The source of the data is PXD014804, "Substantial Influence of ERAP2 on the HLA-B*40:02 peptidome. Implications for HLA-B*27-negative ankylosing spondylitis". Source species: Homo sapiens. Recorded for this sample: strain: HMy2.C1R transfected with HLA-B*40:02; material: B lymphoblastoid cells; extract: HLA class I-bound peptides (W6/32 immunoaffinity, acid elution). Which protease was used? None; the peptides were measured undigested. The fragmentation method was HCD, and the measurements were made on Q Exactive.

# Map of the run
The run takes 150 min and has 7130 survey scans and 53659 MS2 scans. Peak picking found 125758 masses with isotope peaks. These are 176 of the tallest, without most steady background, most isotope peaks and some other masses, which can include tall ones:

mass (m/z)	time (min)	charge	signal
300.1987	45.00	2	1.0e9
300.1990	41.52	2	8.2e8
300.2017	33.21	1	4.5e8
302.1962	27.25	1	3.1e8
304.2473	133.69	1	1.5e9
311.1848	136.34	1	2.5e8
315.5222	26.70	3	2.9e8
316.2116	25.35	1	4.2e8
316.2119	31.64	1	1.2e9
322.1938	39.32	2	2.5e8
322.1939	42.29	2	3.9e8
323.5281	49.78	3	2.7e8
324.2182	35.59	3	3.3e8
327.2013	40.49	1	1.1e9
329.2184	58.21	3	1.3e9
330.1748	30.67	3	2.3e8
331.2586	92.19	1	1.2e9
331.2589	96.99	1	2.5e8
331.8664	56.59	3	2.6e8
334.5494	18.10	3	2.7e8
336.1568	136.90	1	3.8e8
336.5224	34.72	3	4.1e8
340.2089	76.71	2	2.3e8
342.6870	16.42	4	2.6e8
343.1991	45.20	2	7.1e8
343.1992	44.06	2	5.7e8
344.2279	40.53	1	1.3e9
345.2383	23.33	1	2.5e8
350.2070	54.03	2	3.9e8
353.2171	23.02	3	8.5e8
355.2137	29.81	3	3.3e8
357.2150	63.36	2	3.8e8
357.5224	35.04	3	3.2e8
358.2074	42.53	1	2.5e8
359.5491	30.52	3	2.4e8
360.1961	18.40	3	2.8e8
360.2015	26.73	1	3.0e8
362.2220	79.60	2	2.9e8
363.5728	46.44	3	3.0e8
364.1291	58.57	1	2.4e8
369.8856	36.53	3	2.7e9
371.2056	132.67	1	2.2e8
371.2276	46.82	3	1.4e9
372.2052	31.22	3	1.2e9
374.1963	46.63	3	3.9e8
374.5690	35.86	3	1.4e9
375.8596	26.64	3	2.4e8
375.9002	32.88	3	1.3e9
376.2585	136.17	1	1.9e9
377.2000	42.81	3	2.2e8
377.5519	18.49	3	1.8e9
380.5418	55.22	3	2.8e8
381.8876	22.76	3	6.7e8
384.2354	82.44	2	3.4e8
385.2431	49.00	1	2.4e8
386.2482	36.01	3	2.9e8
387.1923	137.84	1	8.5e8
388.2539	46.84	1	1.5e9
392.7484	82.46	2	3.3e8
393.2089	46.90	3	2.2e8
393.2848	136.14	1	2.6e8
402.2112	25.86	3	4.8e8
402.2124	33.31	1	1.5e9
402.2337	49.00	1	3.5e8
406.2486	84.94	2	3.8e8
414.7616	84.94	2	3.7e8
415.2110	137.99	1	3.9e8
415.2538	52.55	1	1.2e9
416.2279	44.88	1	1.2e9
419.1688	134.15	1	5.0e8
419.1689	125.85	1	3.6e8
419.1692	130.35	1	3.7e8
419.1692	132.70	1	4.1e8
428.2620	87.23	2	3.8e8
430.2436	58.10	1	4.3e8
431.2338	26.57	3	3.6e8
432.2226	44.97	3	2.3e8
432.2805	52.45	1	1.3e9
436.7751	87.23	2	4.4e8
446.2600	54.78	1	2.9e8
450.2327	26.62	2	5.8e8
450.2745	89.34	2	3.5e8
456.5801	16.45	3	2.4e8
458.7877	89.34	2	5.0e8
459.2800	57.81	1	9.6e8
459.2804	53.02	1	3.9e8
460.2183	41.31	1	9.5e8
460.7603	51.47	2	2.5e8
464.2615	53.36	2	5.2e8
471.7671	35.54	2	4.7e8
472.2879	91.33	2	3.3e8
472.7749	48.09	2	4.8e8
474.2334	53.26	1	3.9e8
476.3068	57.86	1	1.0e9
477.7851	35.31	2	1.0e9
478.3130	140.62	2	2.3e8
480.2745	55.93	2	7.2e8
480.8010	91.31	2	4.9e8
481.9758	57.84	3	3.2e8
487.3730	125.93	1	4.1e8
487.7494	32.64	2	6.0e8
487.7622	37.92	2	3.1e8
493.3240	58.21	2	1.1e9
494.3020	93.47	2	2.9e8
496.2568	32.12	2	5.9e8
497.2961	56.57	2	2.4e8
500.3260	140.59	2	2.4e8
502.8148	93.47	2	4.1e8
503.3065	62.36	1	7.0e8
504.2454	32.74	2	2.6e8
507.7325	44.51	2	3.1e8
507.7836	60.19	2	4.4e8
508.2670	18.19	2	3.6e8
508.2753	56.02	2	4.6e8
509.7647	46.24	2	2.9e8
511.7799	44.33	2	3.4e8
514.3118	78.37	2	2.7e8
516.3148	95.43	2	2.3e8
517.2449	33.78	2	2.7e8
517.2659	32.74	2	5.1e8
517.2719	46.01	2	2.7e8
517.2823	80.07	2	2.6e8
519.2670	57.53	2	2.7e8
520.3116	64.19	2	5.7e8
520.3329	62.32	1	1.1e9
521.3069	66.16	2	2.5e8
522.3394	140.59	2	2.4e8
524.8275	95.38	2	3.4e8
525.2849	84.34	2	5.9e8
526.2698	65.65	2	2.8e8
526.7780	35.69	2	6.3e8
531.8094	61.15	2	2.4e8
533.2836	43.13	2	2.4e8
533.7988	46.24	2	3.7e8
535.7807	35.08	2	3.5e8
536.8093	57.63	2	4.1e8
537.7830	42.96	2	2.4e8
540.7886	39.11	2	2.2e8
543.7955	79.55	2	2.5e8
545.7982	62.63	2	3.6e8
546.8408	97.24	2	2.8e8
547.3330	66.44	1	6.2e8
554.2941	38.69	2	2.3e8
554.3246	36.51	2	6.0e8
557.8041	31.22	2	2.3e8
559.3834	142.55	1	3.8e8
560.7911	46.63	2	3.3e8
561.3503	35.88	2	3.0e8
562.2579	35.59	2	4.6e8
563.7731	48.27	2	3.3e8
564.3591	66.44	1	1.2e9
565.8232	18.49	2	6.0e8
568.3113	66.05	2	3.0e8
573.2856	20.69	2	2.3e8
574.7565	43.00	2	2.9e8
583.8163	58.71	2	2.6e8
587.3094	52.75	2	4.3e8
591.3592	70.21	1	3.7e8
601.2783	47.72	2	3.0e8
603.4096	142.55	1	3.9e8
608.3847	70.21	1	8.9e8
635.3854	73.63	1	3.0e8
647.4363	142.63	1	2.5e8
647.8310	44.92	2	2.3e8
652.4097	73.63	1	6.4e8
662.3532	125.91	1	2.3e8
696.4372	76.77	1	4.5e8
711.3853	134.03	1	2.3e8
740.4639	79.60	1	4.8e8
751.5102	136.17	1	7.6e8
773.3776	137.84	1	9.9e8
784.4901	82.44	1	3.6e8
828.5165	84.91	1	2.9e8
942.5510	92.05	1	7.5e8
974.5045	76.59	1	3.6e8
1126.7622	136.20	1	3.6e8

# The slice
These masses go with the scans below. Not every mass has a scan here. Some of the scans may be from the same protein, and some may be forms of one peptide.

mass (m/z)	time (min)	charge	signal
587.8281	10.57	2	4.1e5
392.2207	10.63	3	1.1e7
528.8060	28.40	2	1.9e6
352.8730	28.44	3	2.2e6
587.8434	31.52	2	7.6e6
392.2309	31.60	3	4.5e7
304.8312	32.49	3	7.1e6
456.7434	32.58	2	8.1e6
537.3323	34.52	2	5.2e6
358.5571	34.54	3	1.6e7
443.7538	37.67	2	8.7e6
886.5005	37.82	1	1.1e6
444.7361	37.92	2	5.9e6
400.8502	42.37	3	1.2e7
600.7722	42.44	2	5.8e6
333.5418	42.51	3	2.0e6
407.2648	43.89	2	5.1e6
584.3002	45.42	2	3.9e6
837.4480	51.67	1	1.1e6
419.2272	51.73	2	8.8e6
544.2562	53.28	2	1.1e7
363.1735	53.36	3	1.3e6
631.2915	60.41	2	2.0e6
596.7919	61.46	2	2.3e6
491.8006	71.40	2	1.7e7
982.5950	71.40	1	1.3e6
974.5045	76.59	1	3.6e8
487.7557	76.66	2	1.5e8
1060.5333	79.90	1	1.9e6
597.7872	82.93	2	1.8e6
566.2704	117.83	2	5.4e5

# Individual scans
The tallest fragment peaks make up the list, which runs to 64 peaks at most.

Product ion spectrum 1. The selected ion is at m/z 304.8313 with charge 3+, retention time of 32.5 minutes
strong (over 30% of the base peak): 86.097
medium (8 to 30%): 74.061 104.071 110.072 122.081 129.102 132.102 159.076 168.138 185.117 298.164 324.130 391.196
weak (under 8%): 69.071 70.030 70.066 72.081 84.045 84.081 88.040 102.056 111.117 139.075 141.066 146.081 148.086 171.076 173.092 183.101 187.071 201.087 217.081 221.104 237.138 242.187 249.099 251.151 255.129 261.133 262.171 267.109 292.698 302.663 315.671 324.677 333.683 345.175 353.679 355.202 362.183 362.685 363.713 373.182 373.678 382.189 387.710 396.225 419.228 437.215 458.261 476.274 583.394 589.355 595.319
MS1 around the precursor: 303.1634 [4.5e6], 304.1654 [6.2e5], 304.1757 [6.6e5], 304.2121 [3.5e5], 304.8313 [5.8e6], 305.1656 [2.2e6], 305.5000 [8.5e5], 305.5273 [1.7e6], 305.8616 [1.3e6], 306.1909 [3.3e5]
Best hit: GEHLKTDL
Probability: 0.99
Also possible: none close
From: Myosin-9 (MYH9, P35579)
Peak annotations: imm L/I = 86.10, b7++ = 391.20, y1 = 132.10, imm T = 74.06, imm H = 110.07, b3 = 324.13, a2 = 159.08, imm K-NH3 = 84.08, int. EH-H2O = 249.10, b4 = 437.22, b7-H2O++ = 382.19, b2 = 187.07, imm E = 102.06, imm D = 88.04, y4-H2O = 458.26, int. TD = 217.08, imm E-H2O = 84.05, y6++ = 363.71, y4 = 476.27, int. HL = 251.15, int. EH = 267.11, y7-H2O++ = 419.23, int. KTD = 345.18, int. LK = 242.19, y5 = 589.36, y6-NH3++ = 355.20, b6++ = 333.68, b6-H2O++ = 324.68

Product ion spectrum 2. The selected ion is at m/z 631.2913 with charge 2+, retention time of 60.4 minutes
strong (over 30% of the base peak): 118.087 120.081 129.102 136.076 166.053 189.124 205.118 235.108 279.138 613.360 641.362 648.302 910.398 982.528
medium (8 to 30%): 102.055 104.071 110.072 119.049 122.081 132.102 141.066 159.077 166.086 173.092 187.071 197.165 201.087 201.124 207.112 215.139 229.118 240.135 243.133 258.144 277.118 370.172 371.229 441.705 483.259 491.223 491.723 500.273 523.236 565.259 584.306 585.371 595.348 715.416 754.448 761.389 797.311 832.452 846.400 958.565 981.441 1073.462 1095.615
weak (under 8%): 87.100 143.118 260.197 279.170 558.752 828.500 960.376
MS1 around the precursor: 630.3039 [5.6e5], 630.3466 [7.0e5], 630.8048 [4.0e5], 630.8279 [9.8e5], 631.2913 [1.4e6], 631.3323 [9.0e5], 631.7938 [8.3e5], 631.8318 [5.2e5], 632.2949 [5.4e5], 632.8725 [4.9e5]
Best hit: GEM[Oxidation]GKDYIYAV
Probability: 0.99
Also possible: none close
From: Splicing factor 3B subunit 1 (SF3B1, O75533)
Peak annotations: imm Y = 136.08, b8 = 910.40, y2 = 189.12, y1 = 118.09, b2 = 187.07, b9 = 1073.46, a2 = 159.08, b7 = 797.31, imm E = 102.06, b8-CH4SO = 846.40
Likely also present: KEIELPSGQLM[Oxidation] (2+), giving y1 = 166.05, b2 = 258.14, y2 = 279.14, b3 = 371.23, b4 = 500.27, b5 = 613.36, y6 = 648.30, y7 = 761.39, b9 = 982.53

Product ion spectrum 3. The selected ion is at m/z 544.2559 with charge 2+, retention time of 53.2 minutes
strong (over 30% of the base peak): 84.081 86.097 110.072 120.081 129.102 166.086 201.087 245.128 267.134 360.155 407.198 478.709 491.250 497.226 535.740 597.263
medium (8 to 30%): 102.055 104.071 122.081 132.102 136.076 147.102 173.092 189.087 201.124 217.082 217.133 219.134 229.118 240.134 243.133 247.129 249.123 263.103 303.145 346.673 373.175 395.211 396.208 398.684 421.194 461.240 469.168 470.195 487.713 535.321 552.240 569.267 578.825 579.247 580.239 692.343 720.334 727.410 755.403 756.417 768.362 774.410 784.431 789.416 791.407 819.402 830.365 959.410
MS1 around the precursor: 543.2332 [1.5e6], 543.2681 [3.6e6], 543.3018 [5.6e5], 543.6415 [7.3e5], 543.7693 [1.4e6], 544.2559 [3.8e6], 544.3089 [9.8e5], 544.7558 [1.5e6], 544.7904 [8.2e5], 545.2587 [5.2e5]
Best hit: KEDSHPFDL
Probability: 0.99
Also possible: none close
From: Replication protein A 14 kDa subunit (RPA3, P35244)
Peak annotations: imm K-NH3 = 84.08, b5 = 597.26, y4 = 491.25, imm L/I = 86.10, b8++ = 478.71, imm F = 120.08, int. PFD = 360.16, imm H = 110.07, p-NH3++ = 535.74, b8-NH3++ = 470.20, y1 = 132.10, y8 = 959.41, b5-H2O = 579.25, b5-NH3 = 580.24, y2 = 247.13, b7++ = 421.19, a5 = 569.27, int. EDSH = 469.17, y7 = 830.37, b2-H2O = 240.13, b3 = 373.18, imm E = 102.06, y2-H2O = 229.12

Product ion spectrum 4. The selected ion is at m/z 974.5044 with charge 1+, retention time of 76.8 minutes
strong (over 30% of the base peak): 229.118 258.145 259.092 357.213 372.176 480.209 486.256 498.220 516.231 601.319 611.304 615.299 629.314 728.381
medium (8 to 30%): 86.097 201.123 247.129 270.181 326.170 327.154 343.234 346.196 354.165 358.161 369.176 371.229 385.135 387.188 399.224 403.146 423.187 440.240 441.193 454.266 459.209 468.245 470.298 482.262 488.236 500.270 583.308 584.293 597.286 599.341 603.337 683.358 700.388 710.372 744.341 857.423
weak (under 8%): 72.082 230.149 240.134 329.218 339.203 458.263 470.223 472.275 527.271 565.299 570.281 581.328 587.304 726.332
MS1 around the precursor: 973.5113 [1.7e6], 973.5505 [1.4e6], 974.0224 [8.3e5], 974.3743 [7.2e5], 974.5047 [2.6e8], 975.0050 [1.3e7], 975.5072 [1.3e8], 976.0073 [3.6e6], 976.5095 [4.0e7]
Best hit: EEISGIVEV
Probability: 0.99
Also possible: none close
From: Replication protein A 14 kDa subunit (RPA3, P35244)
Peak annotations: b5 = 516.23, b6 = 629.31, b5-H2O = 498.22, a6 = 601.32, b6-H2O = 611.30, y2-H2O = 229.12, b2 = 259.09, b7 = 728.38, int. SGIV = 357.21, int. ISG = 258.15, b3 = 372.18, imm L/I = 86.10, int. EISG = 387.19, y3 = 346.20, a7 = 700.39, b8 = 857.42, b7-H2O = 710.37, int. ISGI = 371.23, y2 = 247.13, a5 = 488.24, int. GIVE = 399.22, b4-H2O = 441.19, y6 = 603.34, int. GIV = 270.18, b4 = 459.21, int. IS = 201.12, int. ISG-H2O = 240.13, imm V = 72.08

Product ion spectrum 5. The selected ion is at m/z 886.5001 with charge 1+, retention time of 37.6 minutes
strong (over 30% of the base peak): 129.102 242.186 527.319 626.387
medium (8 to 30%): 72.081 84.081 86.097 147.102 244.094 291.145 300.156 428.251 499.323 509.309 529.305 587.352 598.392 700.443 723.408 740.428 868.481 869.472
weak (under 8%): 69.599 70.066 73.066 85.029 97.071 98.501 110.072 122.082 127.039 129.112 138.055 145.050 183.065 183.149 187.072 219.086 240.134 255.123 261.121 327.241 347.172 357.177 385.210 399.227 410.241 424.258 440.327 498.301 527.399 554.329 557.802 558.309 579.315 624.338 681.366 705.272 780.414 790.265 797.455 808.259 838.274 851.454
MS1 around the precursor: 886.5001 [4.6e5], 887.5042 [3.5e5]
Best hit: GELKVVNGA
Probability: 0.99
Also possible: none close
From: Splicing factor 3B subunit 1 (SF3B1, O75533)
Peak annotations: b5 = 527.32, b6 = 626.39, int. LK = 242.19, b4 = 428.25, b5-H2O = 509.31, imm K-NH3 = 84.08, b7 = 740.43, p-NH3 = 869.47, imm L/I = 86.10, y6 = 587.35, b3 = 300.16, y7 = 700.44, a6 = 598.39, imm V = 72.08, a5 = 499.32, b7-NH3 = 723.41, p-H2O = 868.48, b8 = 797.46, int. LKVV = 440.33, int. KVV = 327.24, y3 = 261.12, b2 = 187.07, b4-H2O = 410.24

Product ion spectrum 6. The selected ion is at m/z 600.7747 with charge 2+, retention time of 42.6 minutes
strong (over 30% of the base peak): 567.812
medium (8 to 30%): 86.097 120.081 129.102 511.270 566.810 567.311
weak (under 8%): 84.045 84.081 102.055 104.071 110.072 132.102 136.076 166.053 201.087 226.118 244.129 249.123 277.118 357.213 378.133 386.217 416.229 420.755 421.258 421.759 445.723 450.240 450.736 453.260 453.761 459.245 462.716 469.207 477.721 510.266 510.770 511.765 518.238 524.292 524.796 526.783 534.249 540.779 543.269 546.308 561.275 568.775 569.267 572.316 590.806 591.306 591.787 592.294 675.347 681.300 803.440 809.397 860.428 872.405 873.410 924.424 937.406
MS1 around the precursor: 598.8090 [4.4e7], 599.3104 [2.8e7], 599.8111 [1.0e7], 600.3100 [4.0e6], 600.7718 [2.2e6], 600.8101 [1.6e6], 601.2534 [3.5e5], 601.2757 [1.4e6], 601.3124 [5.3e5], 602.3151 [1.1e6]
Best hit: FEDKFRPDM[Oxidation]
Probability: 0.90
Also possible: none close
From: Proteasome subunit beta type-7 (PSMB7, Q99436)
Peak annotations: imm F = 120.08, a2 = 249.12, p-CH4SO++ = 568.78, y7 = 924.42, y5 = 681.30, y7++ = 462.72, b2 = 277.12, imm K-NH3 = 84.08, imm E = 102.06, y7-CH4SO = 860.43, y3 = 378.13, y1 = 166.05, y6 = 809.40, imm E-H2O = 84.05

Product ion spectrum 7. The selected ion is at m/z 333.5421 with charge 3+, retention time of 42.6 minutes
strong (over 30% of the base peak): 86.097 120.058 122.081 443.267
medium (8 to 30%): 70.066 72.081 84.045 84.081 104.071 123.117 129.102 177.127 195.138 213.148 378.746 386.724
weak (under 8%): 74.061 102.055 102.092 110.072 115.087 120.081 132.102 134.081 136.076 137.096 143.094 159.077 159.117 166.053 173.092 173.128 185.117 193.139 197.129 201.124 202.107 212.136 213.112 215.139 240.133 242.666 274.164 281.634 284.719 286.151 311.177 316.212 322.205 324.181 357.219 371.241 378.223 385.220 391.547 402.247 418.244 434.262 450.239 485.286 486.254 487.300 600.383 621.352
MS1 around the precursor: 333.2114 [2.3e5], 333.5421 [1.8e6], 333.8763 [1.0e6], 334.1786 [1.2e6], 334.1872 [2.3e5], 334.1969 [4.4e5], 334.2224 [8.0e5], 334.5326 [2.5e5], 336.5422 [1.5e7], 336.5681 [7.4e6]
Best hit: LERIGARAL
Probability: 0.98
Also possible: none close
From: Mediator of RNA polymerase II transcription subunit 23 (MED23, Q9ULK4)
Peak annotations: imm L/I = 86.10, y8++ = 443.27, y7++ = 378.75, imm E-H2O = 84.05, y1 = 132.10, b8++ = 434.26, y5 = 487.30, imm E = 102.06, a2 = 215.14, a3 = 371.24, y6 = 600.38

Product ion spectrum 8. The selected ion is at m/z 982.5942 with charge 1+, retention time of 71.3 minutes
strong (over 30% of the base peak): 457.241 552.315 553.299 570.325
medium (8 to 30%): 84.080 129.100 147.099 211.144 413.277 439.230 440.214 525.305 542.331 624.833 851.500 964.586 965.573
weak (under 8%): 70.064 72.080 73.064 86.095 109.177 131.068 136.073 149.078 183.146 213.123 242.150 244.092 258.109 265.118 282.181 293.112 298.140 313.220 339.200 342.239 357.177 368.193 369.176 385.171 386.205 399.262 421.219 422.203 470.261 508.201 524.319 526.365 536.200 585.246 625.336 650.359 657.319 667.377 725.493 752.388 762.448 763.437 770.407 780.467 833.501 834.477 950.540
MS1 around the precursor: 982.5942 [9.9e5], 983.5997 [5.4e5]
Best hit: QEKAIPLAL
Probability: 0.99
Also possible: none close
From: Probable ATP-dependent RNA helicase DDX56 (DDX56, Q9NY93)
Peak annotations: b5 = 570.33, b5-NH3 = 553.30, b5-H2O = 552.32, b4 = 457.24, y4 = 413.28, p-NH3 = 965.57, p-H2O = 964.59, b4-NH3 = 440.21, a5 = 542.33, b4-H2O = 439.23, b8 = 851.50, int. IP = 211.14, imm K-NH3 = 84.08, imm L/I = 86.10, b8-NH3 = 834.48, y5 = 526.37, b2 = 258.11, b7 = 780.47, b7-NH3 = 763.44, y7 = 725.49, b3 = 386.21, int. AIP = 282.18, b6 = 667.38, imm P = 70.06, b6-NH3 = 650.36, b7-H2O = 762.45

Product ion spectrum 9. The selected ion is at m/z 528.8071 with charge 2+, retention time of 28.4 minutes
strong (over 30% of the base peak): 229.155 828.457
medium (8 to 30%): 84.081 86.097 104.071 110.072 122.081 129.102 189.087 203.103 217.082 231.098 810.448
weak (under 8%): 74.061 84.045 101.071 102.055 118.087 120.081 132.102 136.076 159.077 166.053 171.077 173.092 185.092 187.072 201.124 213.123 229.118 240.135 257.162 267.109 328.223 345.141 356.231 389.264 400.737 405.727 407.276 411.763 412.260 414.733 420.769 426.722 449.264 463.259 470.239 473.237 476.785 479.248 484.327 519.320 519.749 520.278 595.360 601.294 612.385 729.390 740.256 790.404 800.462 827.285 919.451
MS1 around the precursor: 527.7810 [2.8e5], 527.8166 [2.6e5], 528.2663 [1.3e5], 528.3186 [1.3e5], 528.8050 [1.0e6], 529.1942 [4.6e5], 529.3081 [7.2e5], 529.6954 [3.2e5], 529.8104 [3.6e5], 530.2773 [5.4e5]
Best hit: SEQKQKVPL
Probability: 0.99
Also possible: none close
From: ATPase MORC2 (MORC2, Q9Y6X9)
Peak annotations: y2 = 229.16, b7 = 828.46, imm L/I = 86.10, b7-H2O = 810.45, b2 = 217.08, imm K-NH3 = 84.08, a2 = 189.09, b6 = 729.39, imm Q = 101.07, b7++ = 414.73, imm E = 102.06, imm E-H2O = 84.05, b5 = 601.29, int. KQKV = 484.33, b7-H2O++ = 405.73, y1 = 132.10, y3 = 328.22, y7-NH3++ = 412.26, int. QKV = 356.23, a7 = 800.46, b3 = 345.14, int. QK = 257.16, y7++ = 420.77, b4 = 473.24, b8++ = 463.26

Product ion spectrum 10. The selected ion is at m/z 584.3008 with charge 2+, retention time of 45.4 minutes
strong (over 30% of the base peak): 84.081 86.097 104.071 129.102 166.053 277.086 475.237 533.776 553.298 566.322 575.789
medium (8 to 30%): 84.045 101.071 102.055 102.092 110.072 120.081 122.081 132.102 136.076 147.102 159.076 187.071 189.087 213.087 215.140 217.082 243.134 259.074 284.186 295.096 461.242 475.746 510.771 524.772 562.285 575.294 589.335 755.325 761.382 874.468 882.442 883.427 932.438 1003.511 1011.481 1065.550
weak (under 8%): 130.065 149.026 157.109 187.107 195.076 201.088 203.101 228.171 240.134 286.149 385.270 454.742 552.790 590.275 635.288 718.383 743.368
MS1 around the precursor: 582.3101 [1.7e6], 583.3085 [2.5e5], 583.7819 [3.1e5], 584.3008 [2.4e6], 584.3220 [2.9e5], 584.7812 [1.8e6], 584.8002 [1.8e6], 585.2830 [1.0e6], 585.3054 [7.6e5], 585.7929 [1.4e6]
Best hit: REWYTGRVT
Probability: 0.99
Also possible: none close
From: ATPase MORC2 (MORC2, Q9Y6X9)
Peak annotations: p-NH3++ = 575.79, b7++ = 475.24, p-H2O++ = 575.29, y1-H2O = 102.06, imm Y = 136.08, imm E-H2O = 84.05, b8++ = 524.77, y8 = 1011.48, b7-NH3 = 932.44, y7 = 882.44, b2 = 286.15, b4 = 635.29

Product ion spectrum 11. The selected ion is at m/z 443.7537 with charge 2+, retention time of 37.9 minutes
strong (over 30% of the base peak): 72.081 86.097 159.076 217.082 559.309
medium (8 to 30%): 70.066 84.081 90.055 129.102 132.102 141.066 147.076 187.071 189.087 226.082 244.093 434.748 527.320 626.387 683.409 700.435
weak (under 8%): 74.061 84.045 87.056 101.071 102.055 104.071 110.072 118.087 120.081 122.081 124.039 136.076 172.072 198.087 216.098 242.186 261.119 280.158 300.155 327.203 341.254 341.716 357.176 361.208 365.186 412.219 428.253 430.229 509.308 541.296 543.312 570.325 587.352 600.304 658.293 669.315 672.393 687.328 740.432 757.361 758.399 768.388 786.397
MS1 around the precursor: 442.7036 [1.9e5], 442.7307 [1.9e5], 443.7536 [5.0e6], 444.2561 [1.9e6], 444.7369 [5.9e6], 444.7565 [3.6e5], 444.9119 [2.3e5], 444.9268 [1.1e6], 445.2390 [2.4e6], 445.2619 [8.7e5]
The same neutral mass as scan 5, at another charge and at about the same time. The peaks in common include scan 5's b3, b4, b5, b6, b7, y3, y6 and y7.
Best hit: GELKVVNGA
Probability: 0.99
Also possible: none close
From: Splicing factor 3B subunit 1 (SF3B1, O75533)
Peak annotations: imm V = 72.08, imm L/I = 86.10, a2 = 159.08, b2 = 187.07, y2 = 147.08, y7-NH3 = 683.41, y3-NH3 = 244.09, imm K-NH3 = 84.08, y1 = 90.06, b5 = 527.32, y7 = 700.44, p-H2O++ = 434.75, b6 = 626.39, y6-NH3 = 570.33, int. LK = 242.19, imm E = 102.06, y6 = 587.35, imm N = 87.06, imm E-H2O = 84.05, y3 = 261.12, int. LKV = 341.25, b4 = 428.25, b5-H2O = 509.31, b3 = 300.16, b7 = 740.43, int. NG = 172.07

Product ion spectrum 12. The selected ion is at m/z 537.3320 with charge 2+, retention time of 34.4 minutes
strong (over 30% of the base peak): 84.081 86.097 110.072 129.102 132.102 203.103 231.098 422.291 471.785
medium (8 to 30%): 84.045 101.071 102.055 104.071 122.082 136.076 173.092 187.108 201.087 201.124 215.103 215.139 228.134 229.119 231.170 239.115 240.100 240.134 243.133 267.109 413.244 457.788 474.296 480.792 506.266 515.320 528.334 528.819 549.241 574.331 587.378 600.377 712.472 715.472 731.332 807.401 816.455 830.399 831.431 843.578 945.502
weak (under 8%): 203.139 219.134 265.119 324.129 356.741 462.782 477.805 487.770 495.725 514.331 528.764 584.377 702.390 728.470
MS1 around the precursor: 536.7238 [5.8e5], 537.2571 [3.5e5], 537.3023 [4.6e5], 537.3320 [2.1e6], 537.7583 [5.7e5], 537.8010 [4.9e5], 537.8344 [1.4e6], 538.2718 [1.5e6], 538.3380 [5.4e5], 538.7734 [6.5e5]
Best hit: TEKKLKDVL
Probability: 0.99
Also possible: none close
From: Myosin-9 (MYH9, P35579)
Peak annotations: b8++ = 471.79, imm L/I = 86.10, imm K-NH3 = 84.08, a2 = 203.10, y7++ = 422.29, y1 = 132.10, b2 = 231.10, y6 = 715.47, y7 = 843.58, p-H2O++ = 528.33, imm E-H2O = 84.05, imm E = 102.06, y2 = 231.17, y5 = 587.38, b7-H2O++ = 413.24, y4 = 474.30, b5 = 600.38, p-NH3++ = 528.82, b8-H2O++ = 462.78, b6 = 728.47, y8-H2O++ = 477.81

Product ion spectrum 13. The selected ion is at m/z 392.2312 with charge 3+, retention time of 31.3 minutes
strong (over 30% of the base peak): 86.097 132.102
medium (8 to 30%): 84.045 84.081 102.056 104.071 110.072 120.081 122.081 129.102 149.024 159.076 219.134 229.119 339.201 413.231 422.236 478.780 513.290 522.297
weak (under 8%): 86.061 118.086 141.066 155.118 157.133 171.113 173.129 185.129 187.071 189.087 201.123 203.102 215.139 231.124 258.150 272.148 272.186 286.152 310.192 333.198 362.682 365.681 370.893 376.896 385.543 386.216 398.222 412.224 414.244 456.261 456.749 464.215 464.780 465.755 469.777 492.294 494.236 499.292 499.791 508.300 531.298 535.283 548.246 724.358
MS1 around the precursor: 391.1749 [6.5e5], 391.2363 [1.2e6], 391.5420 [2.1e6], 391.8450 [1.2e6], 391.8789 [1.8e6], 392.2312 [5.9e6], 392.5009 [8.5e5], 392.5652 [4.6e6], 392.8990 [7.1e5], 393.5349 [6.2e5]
Best hit: REKETKALSL
Probability: 0.99
Also possible: none close
From: Myosin-9 (MYH9, P35579) (or a close relative)
Peak annotations: imm L/I = 86.10, y1 = 132.10, b9++ = 522.30, imm K-NH3 = 84.08, y2 = 219.13, imm E-H2O = 84.05, b8++ = 478.78, b7-H2O++ = 413.23, b9-H2O++ = 513.29, imm E = 102.06, b7++ = 422.24, y2-H2O = 201.12, b3 = 414.24, b8-H2O++ = 469.78, b2 = 286.15, b4++ = 272.15, int. AL-CO = 157.13, int. AL = 185.13

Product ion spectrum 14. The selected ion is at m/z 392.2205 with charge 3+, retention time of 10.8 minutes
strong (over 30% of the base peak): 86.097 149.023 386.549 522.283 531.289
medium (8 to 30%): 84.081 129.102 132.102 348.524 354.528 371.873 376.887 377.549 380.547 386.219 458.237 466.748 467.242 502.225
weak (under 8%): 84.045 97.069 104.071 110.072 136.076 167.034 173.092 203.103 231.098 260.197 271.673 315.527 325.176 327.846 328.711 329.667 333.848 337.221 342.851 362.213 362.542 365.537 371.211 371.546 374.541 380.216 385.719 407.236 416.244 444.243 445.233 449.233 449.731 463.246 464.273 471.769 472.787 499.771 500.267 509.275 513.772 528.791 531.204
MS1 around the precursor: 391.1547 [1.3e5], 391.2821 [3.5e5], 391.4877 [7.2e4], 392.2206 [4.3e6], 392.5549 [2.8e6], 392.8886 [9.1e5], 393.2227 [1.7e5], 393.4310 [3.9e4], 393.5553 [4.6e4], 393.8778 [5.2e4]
Best hit: TERDRKEKL
Probability: 0.90
Also possible: none close
From: NADH dehydrogenase [ubiquinone] 1 beta subcomplex subunit 4 (NDUFB4, O95168)
Peak annotations: imm L/I = 86.10, b8++ = 522.28, p-NH3+++ = 386.55, p-H2O+++ = 386.22, y1 = 132.10, imm K-NH3 = 84.08, b4 = 502.23, b7++ = 458.24, b8-NH3++ = 513.77, y5++ = 337.22, y7-NH3++ = 464.27, a2 = 203.10, y8-NH3++ = 528.79, y7++ = 472.79, imm E-H2O = 84.05, y7+++ = 315.53, b5++ = 329.67, y2 = 260.20, b7-H2O++ = 449.23, b2 = 231.10, y5-NH3++ = 328.71

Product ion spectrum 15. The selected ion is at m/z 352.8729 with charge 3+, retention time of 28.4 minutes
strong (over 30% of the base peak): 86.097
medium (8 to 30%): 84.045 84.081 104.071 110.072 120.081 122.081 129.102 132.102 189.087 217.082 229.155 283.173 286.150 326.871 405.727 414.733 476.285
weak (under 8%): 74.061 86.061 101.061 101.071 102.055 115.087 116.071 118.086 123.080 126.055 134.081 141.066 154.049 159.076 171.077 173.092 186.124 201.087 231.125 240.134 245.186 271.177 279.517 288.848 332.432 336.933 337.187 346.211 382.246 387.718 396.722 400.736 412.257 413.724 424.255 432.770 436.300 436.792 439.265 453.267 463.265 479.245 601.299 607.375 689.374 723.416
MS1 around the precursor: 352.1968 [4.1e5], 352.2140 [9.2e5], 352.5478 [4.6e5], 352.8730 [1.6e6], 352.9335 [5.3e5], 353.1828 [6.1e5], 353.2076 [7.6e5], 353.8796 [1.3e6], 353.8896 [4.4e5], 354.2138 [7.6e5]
The same neutral mass as scan 9, at another charge and at about the same time. Recurring here: that scan's b2, b5, b7++, y1 and y2.
Best hit: SEQKQKVPL
Probability: 0.95
Also possible: none close
From: ATPase MORC2 (MORC2, Q9Y6X9)
Peak annotations: imm L/I = 86.10, y2 = 229.16, y1 = 132.10, imm K-NH3 = 84.08, a2 = 189.09, imm E-H2O = 84.05, y8-H2O++ = 476.29, b7++ = 414.73, b7-H2O++ = 405.73, b2 = 217.08, imm E = 102.06, y7-NH3++ = 412.26, imm Q = 101.07, b5 = 601.30

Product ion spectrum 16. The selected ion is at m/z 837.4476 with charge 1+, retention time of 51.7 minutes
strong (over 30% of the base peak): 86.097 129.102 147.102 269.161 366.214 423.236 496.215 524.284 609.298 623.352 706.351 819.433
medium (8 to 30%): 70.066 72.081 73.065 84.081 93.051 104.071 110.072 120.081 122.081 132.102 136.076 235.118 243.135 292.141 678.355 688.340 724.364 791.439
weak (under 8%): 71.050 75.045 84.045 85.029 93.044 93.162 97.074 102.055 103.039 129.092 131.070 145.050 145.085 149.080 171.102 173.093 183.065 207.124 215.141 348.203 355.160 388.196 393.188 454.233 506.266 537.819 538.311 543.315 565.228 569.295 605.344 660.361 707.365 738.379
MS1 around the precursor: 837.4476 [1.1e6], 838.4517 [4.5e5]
Best hit: VDVTGPHL
Probability: 0.99
Also possible: none close
From: Proteasome subunit beta type-7 (PSMB7, Q99436)
Peak annotations: y3 = 366.21, y6 = 623.35, y4 = 423.24, y5 = 524.28, b7 = 706.35, p-H2O = 819.43, imm L/I = 86.10, y2 = 269.16, imm V = 72.08, a7 = 678.36, int. PH = 235.12, imm P = 70.07, imm H = 110.07, b7-H2O = 688.34, int. GPH = 292.14, y1 = 132.10, int. PH-CO = 207.12, y7 = 738.38, int. TGPH = 393.19, b5-H2O = 454.23, y6-H2O = 605.34, y3-H2O = 348.20, b6 = 569.30

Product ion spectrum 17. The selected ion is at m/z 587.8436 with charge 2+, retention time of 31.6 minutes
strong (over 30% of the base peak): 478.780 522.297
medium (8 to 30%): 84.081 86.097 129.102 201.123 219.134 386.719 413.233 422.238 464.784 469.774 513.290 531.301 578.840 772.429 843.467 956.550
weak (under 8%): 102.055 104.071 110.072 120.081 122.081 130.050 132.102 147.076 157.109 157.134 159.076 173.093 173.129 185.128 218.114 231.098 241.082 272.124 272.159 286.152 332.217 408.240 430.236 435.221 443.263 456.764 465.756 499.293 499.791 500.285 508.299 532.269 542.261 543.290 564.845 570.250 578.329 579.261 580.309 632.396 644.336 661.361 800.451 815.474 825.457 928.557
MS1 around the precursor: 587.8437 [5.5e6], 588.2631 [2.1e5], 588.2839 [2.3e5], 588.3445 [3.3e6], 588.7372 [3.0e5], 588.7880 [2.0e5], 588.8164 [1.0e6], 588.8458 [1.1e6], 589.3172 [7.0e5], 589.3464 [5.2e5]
The same neutral mass as scan 13, in a different charge state and at about the same time. Shared peaks include scan 13's b2, b7++, b8++, b9++, y1 and y2.
Best hit: REKETKALSL
Probability: 0.99
Also possible: none close
From: Myosin-9 (MYH9, P35579) (or a close relative)
Peak annotations: b8++ = 478.78, b9++ = 522.30, b7++ = 422.24, p-H2O++ = 578.84, y2 = 219.13, b6 = 772.43, b7-H2O++ = 413.23, imm L/I = 86.10, b7 = 843.47, b6++ = 386.72, b9-H2O++ = 513.29, b8-H2O++ = 469.77, b8 = 956.55, imm K-NH3 = 84.08, y2-H2O = 201.12, int. AL-CO = 157.13, b4 = 543.29, int. AL = 185.13, y3 = 332.22, y1 = 132.10, y6 = 632.40, a7 = 815.47, b5 = 644.34, imm E = 102.06, a8 = 928.56, b7-H2O = 825.46, int. ALS = 272.16, b2 = 286.15, int. ET = 231.10

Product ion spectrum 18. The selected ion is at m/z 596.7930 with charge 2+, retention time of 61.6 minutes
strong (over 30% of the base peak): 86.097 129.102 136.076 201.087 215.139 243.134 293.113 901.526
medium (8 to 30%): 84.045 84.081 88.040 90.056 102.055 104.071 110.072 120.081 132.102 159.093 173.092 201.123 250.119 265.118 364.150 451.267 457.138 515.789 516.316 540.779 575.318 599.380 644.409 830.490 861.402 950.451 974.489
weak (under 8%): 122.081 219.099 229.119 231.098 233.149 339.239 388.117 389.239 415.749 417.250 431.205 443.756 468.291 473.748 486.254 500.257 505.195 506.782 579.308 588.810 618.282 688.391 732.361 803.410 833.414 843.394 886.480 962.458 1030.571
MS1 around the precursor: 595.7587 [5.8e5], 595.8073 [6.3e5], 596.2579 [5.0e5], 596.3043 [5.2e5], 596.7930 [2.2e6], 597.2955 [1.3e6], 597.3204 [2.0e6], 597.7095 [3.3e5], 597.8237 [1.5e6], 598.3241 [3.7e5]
Best hit: LEM[Oxidation]DLKDLEA
Probability: 0.99
Also possible: none close
From: Myosin-9 (MYH9, P35579)
Peak annotations: imm L/I = 86.10, a2 = 215.14, b2 = 243.13, y2-H2O = 201.09, imm E = 102.06, b7 = 861.40, imm K-NH3 = 84.08, y8 = 950.45, y1 = 90.06, imm E-H2O = 84.05, imm D = 88.04, b8 = 974.49, int. KDLE = 486.25, y7 = 803.41, b4 = 505.20, b7++ = 431.21, b5 = 618.28, a7 = 833.41, b7-H2O = 843.39, y2 = 219.10, y6 = 688.39
Likely also present: YEAWKVREL (2+), giving y1 = 132.10, b2 = 293.11, b3 = 364.15, y4 = 516.32, y5 = 644.41, y6 = 830.49, y7 = 901.53, y8 = 1030.57

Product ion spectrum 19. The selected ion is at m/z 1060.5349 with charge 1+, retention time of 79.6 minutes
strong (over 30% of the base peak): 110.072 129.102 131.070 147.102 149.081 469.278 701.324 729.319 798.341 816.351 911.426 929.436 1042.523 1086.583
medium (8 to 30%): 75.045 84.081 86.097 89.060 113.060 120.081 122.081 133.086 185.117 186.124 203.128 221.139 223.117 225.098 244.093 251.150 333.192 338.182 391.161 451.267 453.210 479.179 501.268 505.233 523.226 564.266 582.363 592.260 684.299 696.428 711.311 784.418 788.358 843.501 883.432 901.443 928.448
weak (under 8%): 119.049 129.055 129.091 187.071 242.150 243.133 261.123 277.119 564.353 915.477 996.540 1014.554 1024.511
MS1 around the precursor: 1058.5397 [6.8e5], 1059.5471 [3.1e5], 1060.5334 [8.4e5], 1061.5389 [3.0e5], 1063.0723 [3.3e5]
Best hit: FESDLHSLL
Probability: 0.99
Also possible: none close
From: Cell division cycle protein 20 homolog (CDC20, Q12834)
Peak annotations: b6 = 729.32, b7 = 816.35, y4 = 469.28, b8 = 929.44, b8-H2O = 911.43, p-H2O = 1042.52, a6 = 701.32, b7-H2O = 798.34, imm H = 110.07, imm F = 120.08, imm L/I = 86.10, y4-H2O = 451.27, int. HS = 225.10, y5 = 582.36, int. LH = 251.15, a8 = 901.44, y7 = 784.42, a7 = 788.36, int. LHS = 338.18, b5 = 592.26, b6-H2O = 711.31, a5 = 564.27, b4 = 479.18, int. SDLH = 453.21, y5-H2O = 564.35, b2 = 277.12

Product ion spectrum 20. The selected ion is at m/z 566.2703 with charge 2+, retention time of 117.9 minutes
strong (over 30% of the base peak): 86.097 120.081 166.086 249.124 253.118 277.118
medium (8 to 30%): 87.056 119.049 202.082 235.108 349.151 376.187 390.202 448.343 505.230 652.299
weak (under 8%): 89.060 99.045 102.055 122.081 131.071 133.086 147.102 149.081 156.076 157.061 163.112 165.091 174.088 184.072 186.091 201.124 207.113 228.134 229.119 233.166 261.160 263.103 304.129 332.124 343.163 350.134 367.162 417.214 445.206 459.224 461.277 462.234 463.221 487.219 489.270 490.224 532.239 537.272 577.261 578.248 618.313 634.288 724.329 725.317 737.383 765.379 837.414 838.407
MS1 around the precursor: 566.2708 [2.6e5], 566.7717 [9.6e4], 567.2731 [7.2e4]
Best hit: FEIFDLNSF
Probability: 0.99
Also possible: none close
From: Myosin-9 (MYH9, P35579)
Peak annotations: imm F = 120.08, b2 = 277.12, y1 = 166.09, a2 = 249.12, y2 = 253.12, imm L/I = 86.10, int. IFD = 376.19, b3 = 390.20, b5 = 652.30, imm N = 87.06, y3-H2O = 349.15, y2-H2O = 235.11, int. NS = 202.08, int. EIFD = 505.23, int. FD = 263.10, y3-NH3 = 350.13, int. LN = 228.13, int. DL = 229.12, int. DL-CO = 201.12, int. IF-CO = 233.17, b6 = 765.38, y5-H2O = 577.26, int. NS-CO = 174.09, int. IF = 261.16, y6-NH3 = 725.32, y4-NH3 = 463.22, int. DLN = 343.16, y5-NH3 = 578.25, imm E = 102.06, b5-H2O = 634.29, y6-H2O = 724.33, int. IFDL = 489.27, y3 = 367.16, int. NS-H2O = 184.07, y7-H2O = 837.41, y7-NH3 = 838.41, a6 = 737.38, y4-H2O = 462.23, b4 = 537.27

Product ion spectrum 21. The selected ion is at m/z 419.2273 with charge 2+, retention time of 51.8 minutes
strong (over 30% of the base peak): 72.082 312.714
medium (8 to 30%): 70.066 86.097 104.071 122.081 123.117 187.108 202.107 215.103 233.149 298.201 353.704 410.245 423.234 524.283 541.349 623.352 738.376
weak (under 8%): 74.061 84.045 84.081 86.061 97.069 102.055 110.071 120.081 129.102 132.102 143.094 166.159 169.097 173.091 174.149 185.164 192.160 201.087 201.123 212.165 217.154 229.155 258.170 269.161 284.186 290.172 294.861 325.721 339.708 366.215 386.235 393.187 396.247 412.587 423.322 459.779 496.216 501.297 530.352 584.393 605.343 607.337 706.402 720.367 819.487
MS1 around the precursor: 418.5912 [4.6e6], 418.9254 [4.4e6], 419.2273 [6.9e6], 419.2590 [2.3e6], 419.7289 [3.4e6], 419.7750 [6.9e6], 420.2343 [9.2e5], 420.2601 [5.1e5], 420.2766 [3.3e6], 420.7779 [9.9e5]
The same neutral mass as scan 16, at another charge and at about the same time. The peaks in common include scan 16's y1, y2, y3, y4, y5, y6 and y7.
Best hit: VDVTGPHL
Probability: 0.99
Also possible: none close
From: Proteasome subunit beta type-7 (PSMB7, Q99436)
Peak annotations: imm V = 72.08, imm L/I = 86.10, y5 = 524.28, b2 = 215.10, y7 = 738.38, y6 = 623.35, a2 = 187.11, y4 = 423.23, imm P = 70.07, int. VT = 201.12, y2 = 269.16, imm T = 74.06, y1 = 132.10, y3 = 366.22, imm H = 110.07, y6-H2O = 605.34, y7-H2O = 720.37, int. TGPH = 393.19

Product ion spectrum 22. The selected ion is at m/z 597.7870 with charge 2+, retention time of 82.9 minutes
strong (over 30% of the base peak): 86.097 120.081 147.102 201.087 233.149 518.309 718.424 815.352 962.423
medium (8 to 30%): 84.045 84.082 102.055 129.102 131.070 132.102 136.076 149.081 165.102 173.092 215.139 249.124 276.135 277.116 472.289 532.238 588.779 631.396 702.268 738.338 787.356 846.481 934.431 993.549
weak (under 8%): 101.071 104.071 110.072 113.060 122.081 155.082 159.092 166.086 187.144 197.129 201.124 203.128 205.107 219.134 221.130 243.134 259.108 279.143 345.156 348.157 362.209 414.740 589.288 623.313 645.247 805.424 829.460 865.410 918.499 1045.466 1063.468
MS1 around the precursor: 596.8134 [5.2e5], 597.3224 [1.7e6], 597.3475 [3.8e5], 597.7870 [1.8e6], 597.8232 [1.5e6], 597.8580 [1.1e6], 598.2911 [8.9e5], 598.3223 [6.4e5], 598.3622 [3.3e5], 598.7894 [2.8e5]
Best hit: REDEDGLFTL
Probability: 0.95
Also possible: none close
From: T-cell immunoglobulin and mucin domain-containing protein 4 (TIMD4, Q96H15)
Peak annotations: imm F = 120.08, imm L/I = 86.10, b7 = 815.35, b8 = 962.42, y2 = 233.15, y1 = 132.10, a8 = 934.43, b6 = 702.27, a7 = 787.36, p-H2O++ = 588.78, imm E = 102.06, b9++ = 532.24, y2-H2O = 215.14, imm E-H2O = 84.05, b5 = 645.25, y3-H2O = 362.21, b9-H2O = 1045.47, b9 = 1063.47

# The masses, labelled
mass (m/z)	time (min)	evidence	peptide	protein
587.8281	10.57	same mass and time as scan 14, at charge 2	TERDRKEKL	NDUFB4
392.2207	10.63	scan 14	TERDRKEKL	NDUFB4
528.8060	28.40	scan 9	SEQKQKVPL	MORC2
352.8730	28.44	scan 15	SEQKQKVPL	MORC2
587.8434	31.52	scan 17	REKETKALSL	MYH9 (or a close relative)
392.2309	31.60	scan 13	REKETKALSL	MYH9 (or a close relative)
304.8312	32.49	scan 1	GEHLKTDL	MYH9
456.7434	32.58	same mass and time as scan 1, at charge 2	GEHLKTDL	MYH9
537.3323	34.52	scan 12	TEKKLKDVL	MYH9
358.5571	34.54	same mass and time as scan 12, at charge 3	TEKKLKDVL	MYH9
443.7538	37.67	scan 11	GELKVVNGA	SF3B1
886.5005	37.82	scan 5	GELKVVNGA	SF3B1
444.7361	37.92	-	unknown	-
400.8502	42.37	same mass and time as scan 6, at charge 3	FEDKFRPDM[Oxidation]	PSMB7
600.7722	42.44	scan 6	FEDKFRPDM[Oxidation]	PSMB7
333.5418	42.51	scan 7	LERIGARAL	MED23
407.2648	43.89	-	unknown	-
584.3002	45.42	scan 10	REWYTGRVT	MORC2
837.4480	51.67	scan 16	VDVTGPHL	PSMB7
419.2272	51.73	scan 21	VDVTGPHL	PSMB7
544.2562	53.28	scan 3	KEDSHPFDL	RPA3
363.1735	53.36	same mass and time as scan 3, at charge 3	KEDSHPFDL	RPA3
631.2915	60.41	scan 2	GEM[Oxidation]GKDYIYAV	SF3B1
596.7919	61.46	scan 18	LEM[Oxidation]DLKDLEA	MYH9
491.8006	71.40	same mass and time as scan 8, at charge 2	QEKAIPLAL	DDX56
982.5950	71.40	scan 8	QEKAIPLAL	DDX56
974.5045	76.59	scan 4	EEISGIVEV	RPA3
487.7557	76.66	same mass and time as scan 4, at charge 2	EEISGIVEV	RPA3
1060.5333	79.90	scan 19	FESDLHSLL	CDC20
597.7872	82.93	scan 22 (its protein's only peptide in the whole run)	REDEDGLFTL	TIMD4 (rests on one peptide)
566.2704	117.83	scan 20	FEIFDLNSF	MYH9

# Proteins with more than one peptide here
- Scans 1, 12, 13, 17, 18 and 20: 5 peptides of Myosin-9 (MYH9, P35579). These scans cover residues 285-292, 456-464, 1472-1481, 1615-1624 and 1840-1848 of its 1960 residues. 1 of the peptides could also come from a close relative.
- Scans 2, 5 and 11: 2 peptides of Splicing factor 3B subunit 1 (SF3B1, O75533). These scans cover residues 179-187 and 1159-1169 of its 1304 residues.
- Scans 3 and 4: 2 peptides of Replication protein A 14 kDa subunit (RPA3, P35244). These scans cover residues 61-69 and 88-96 of its 121 residues.
- Scans 6, 16 and 21: 2 peptides of Proteasome subunit beta type-7 (PSMB7, Q99436). These scans cover residues 146-153 and 181-189 of its 277 residues.
- Scans 9, 10 and 15: 2 peptides of ATPase MORC2 (MORC2, Q9Y6X9). These scans cover residues 539-547 and 805-813 of its 1032 residues.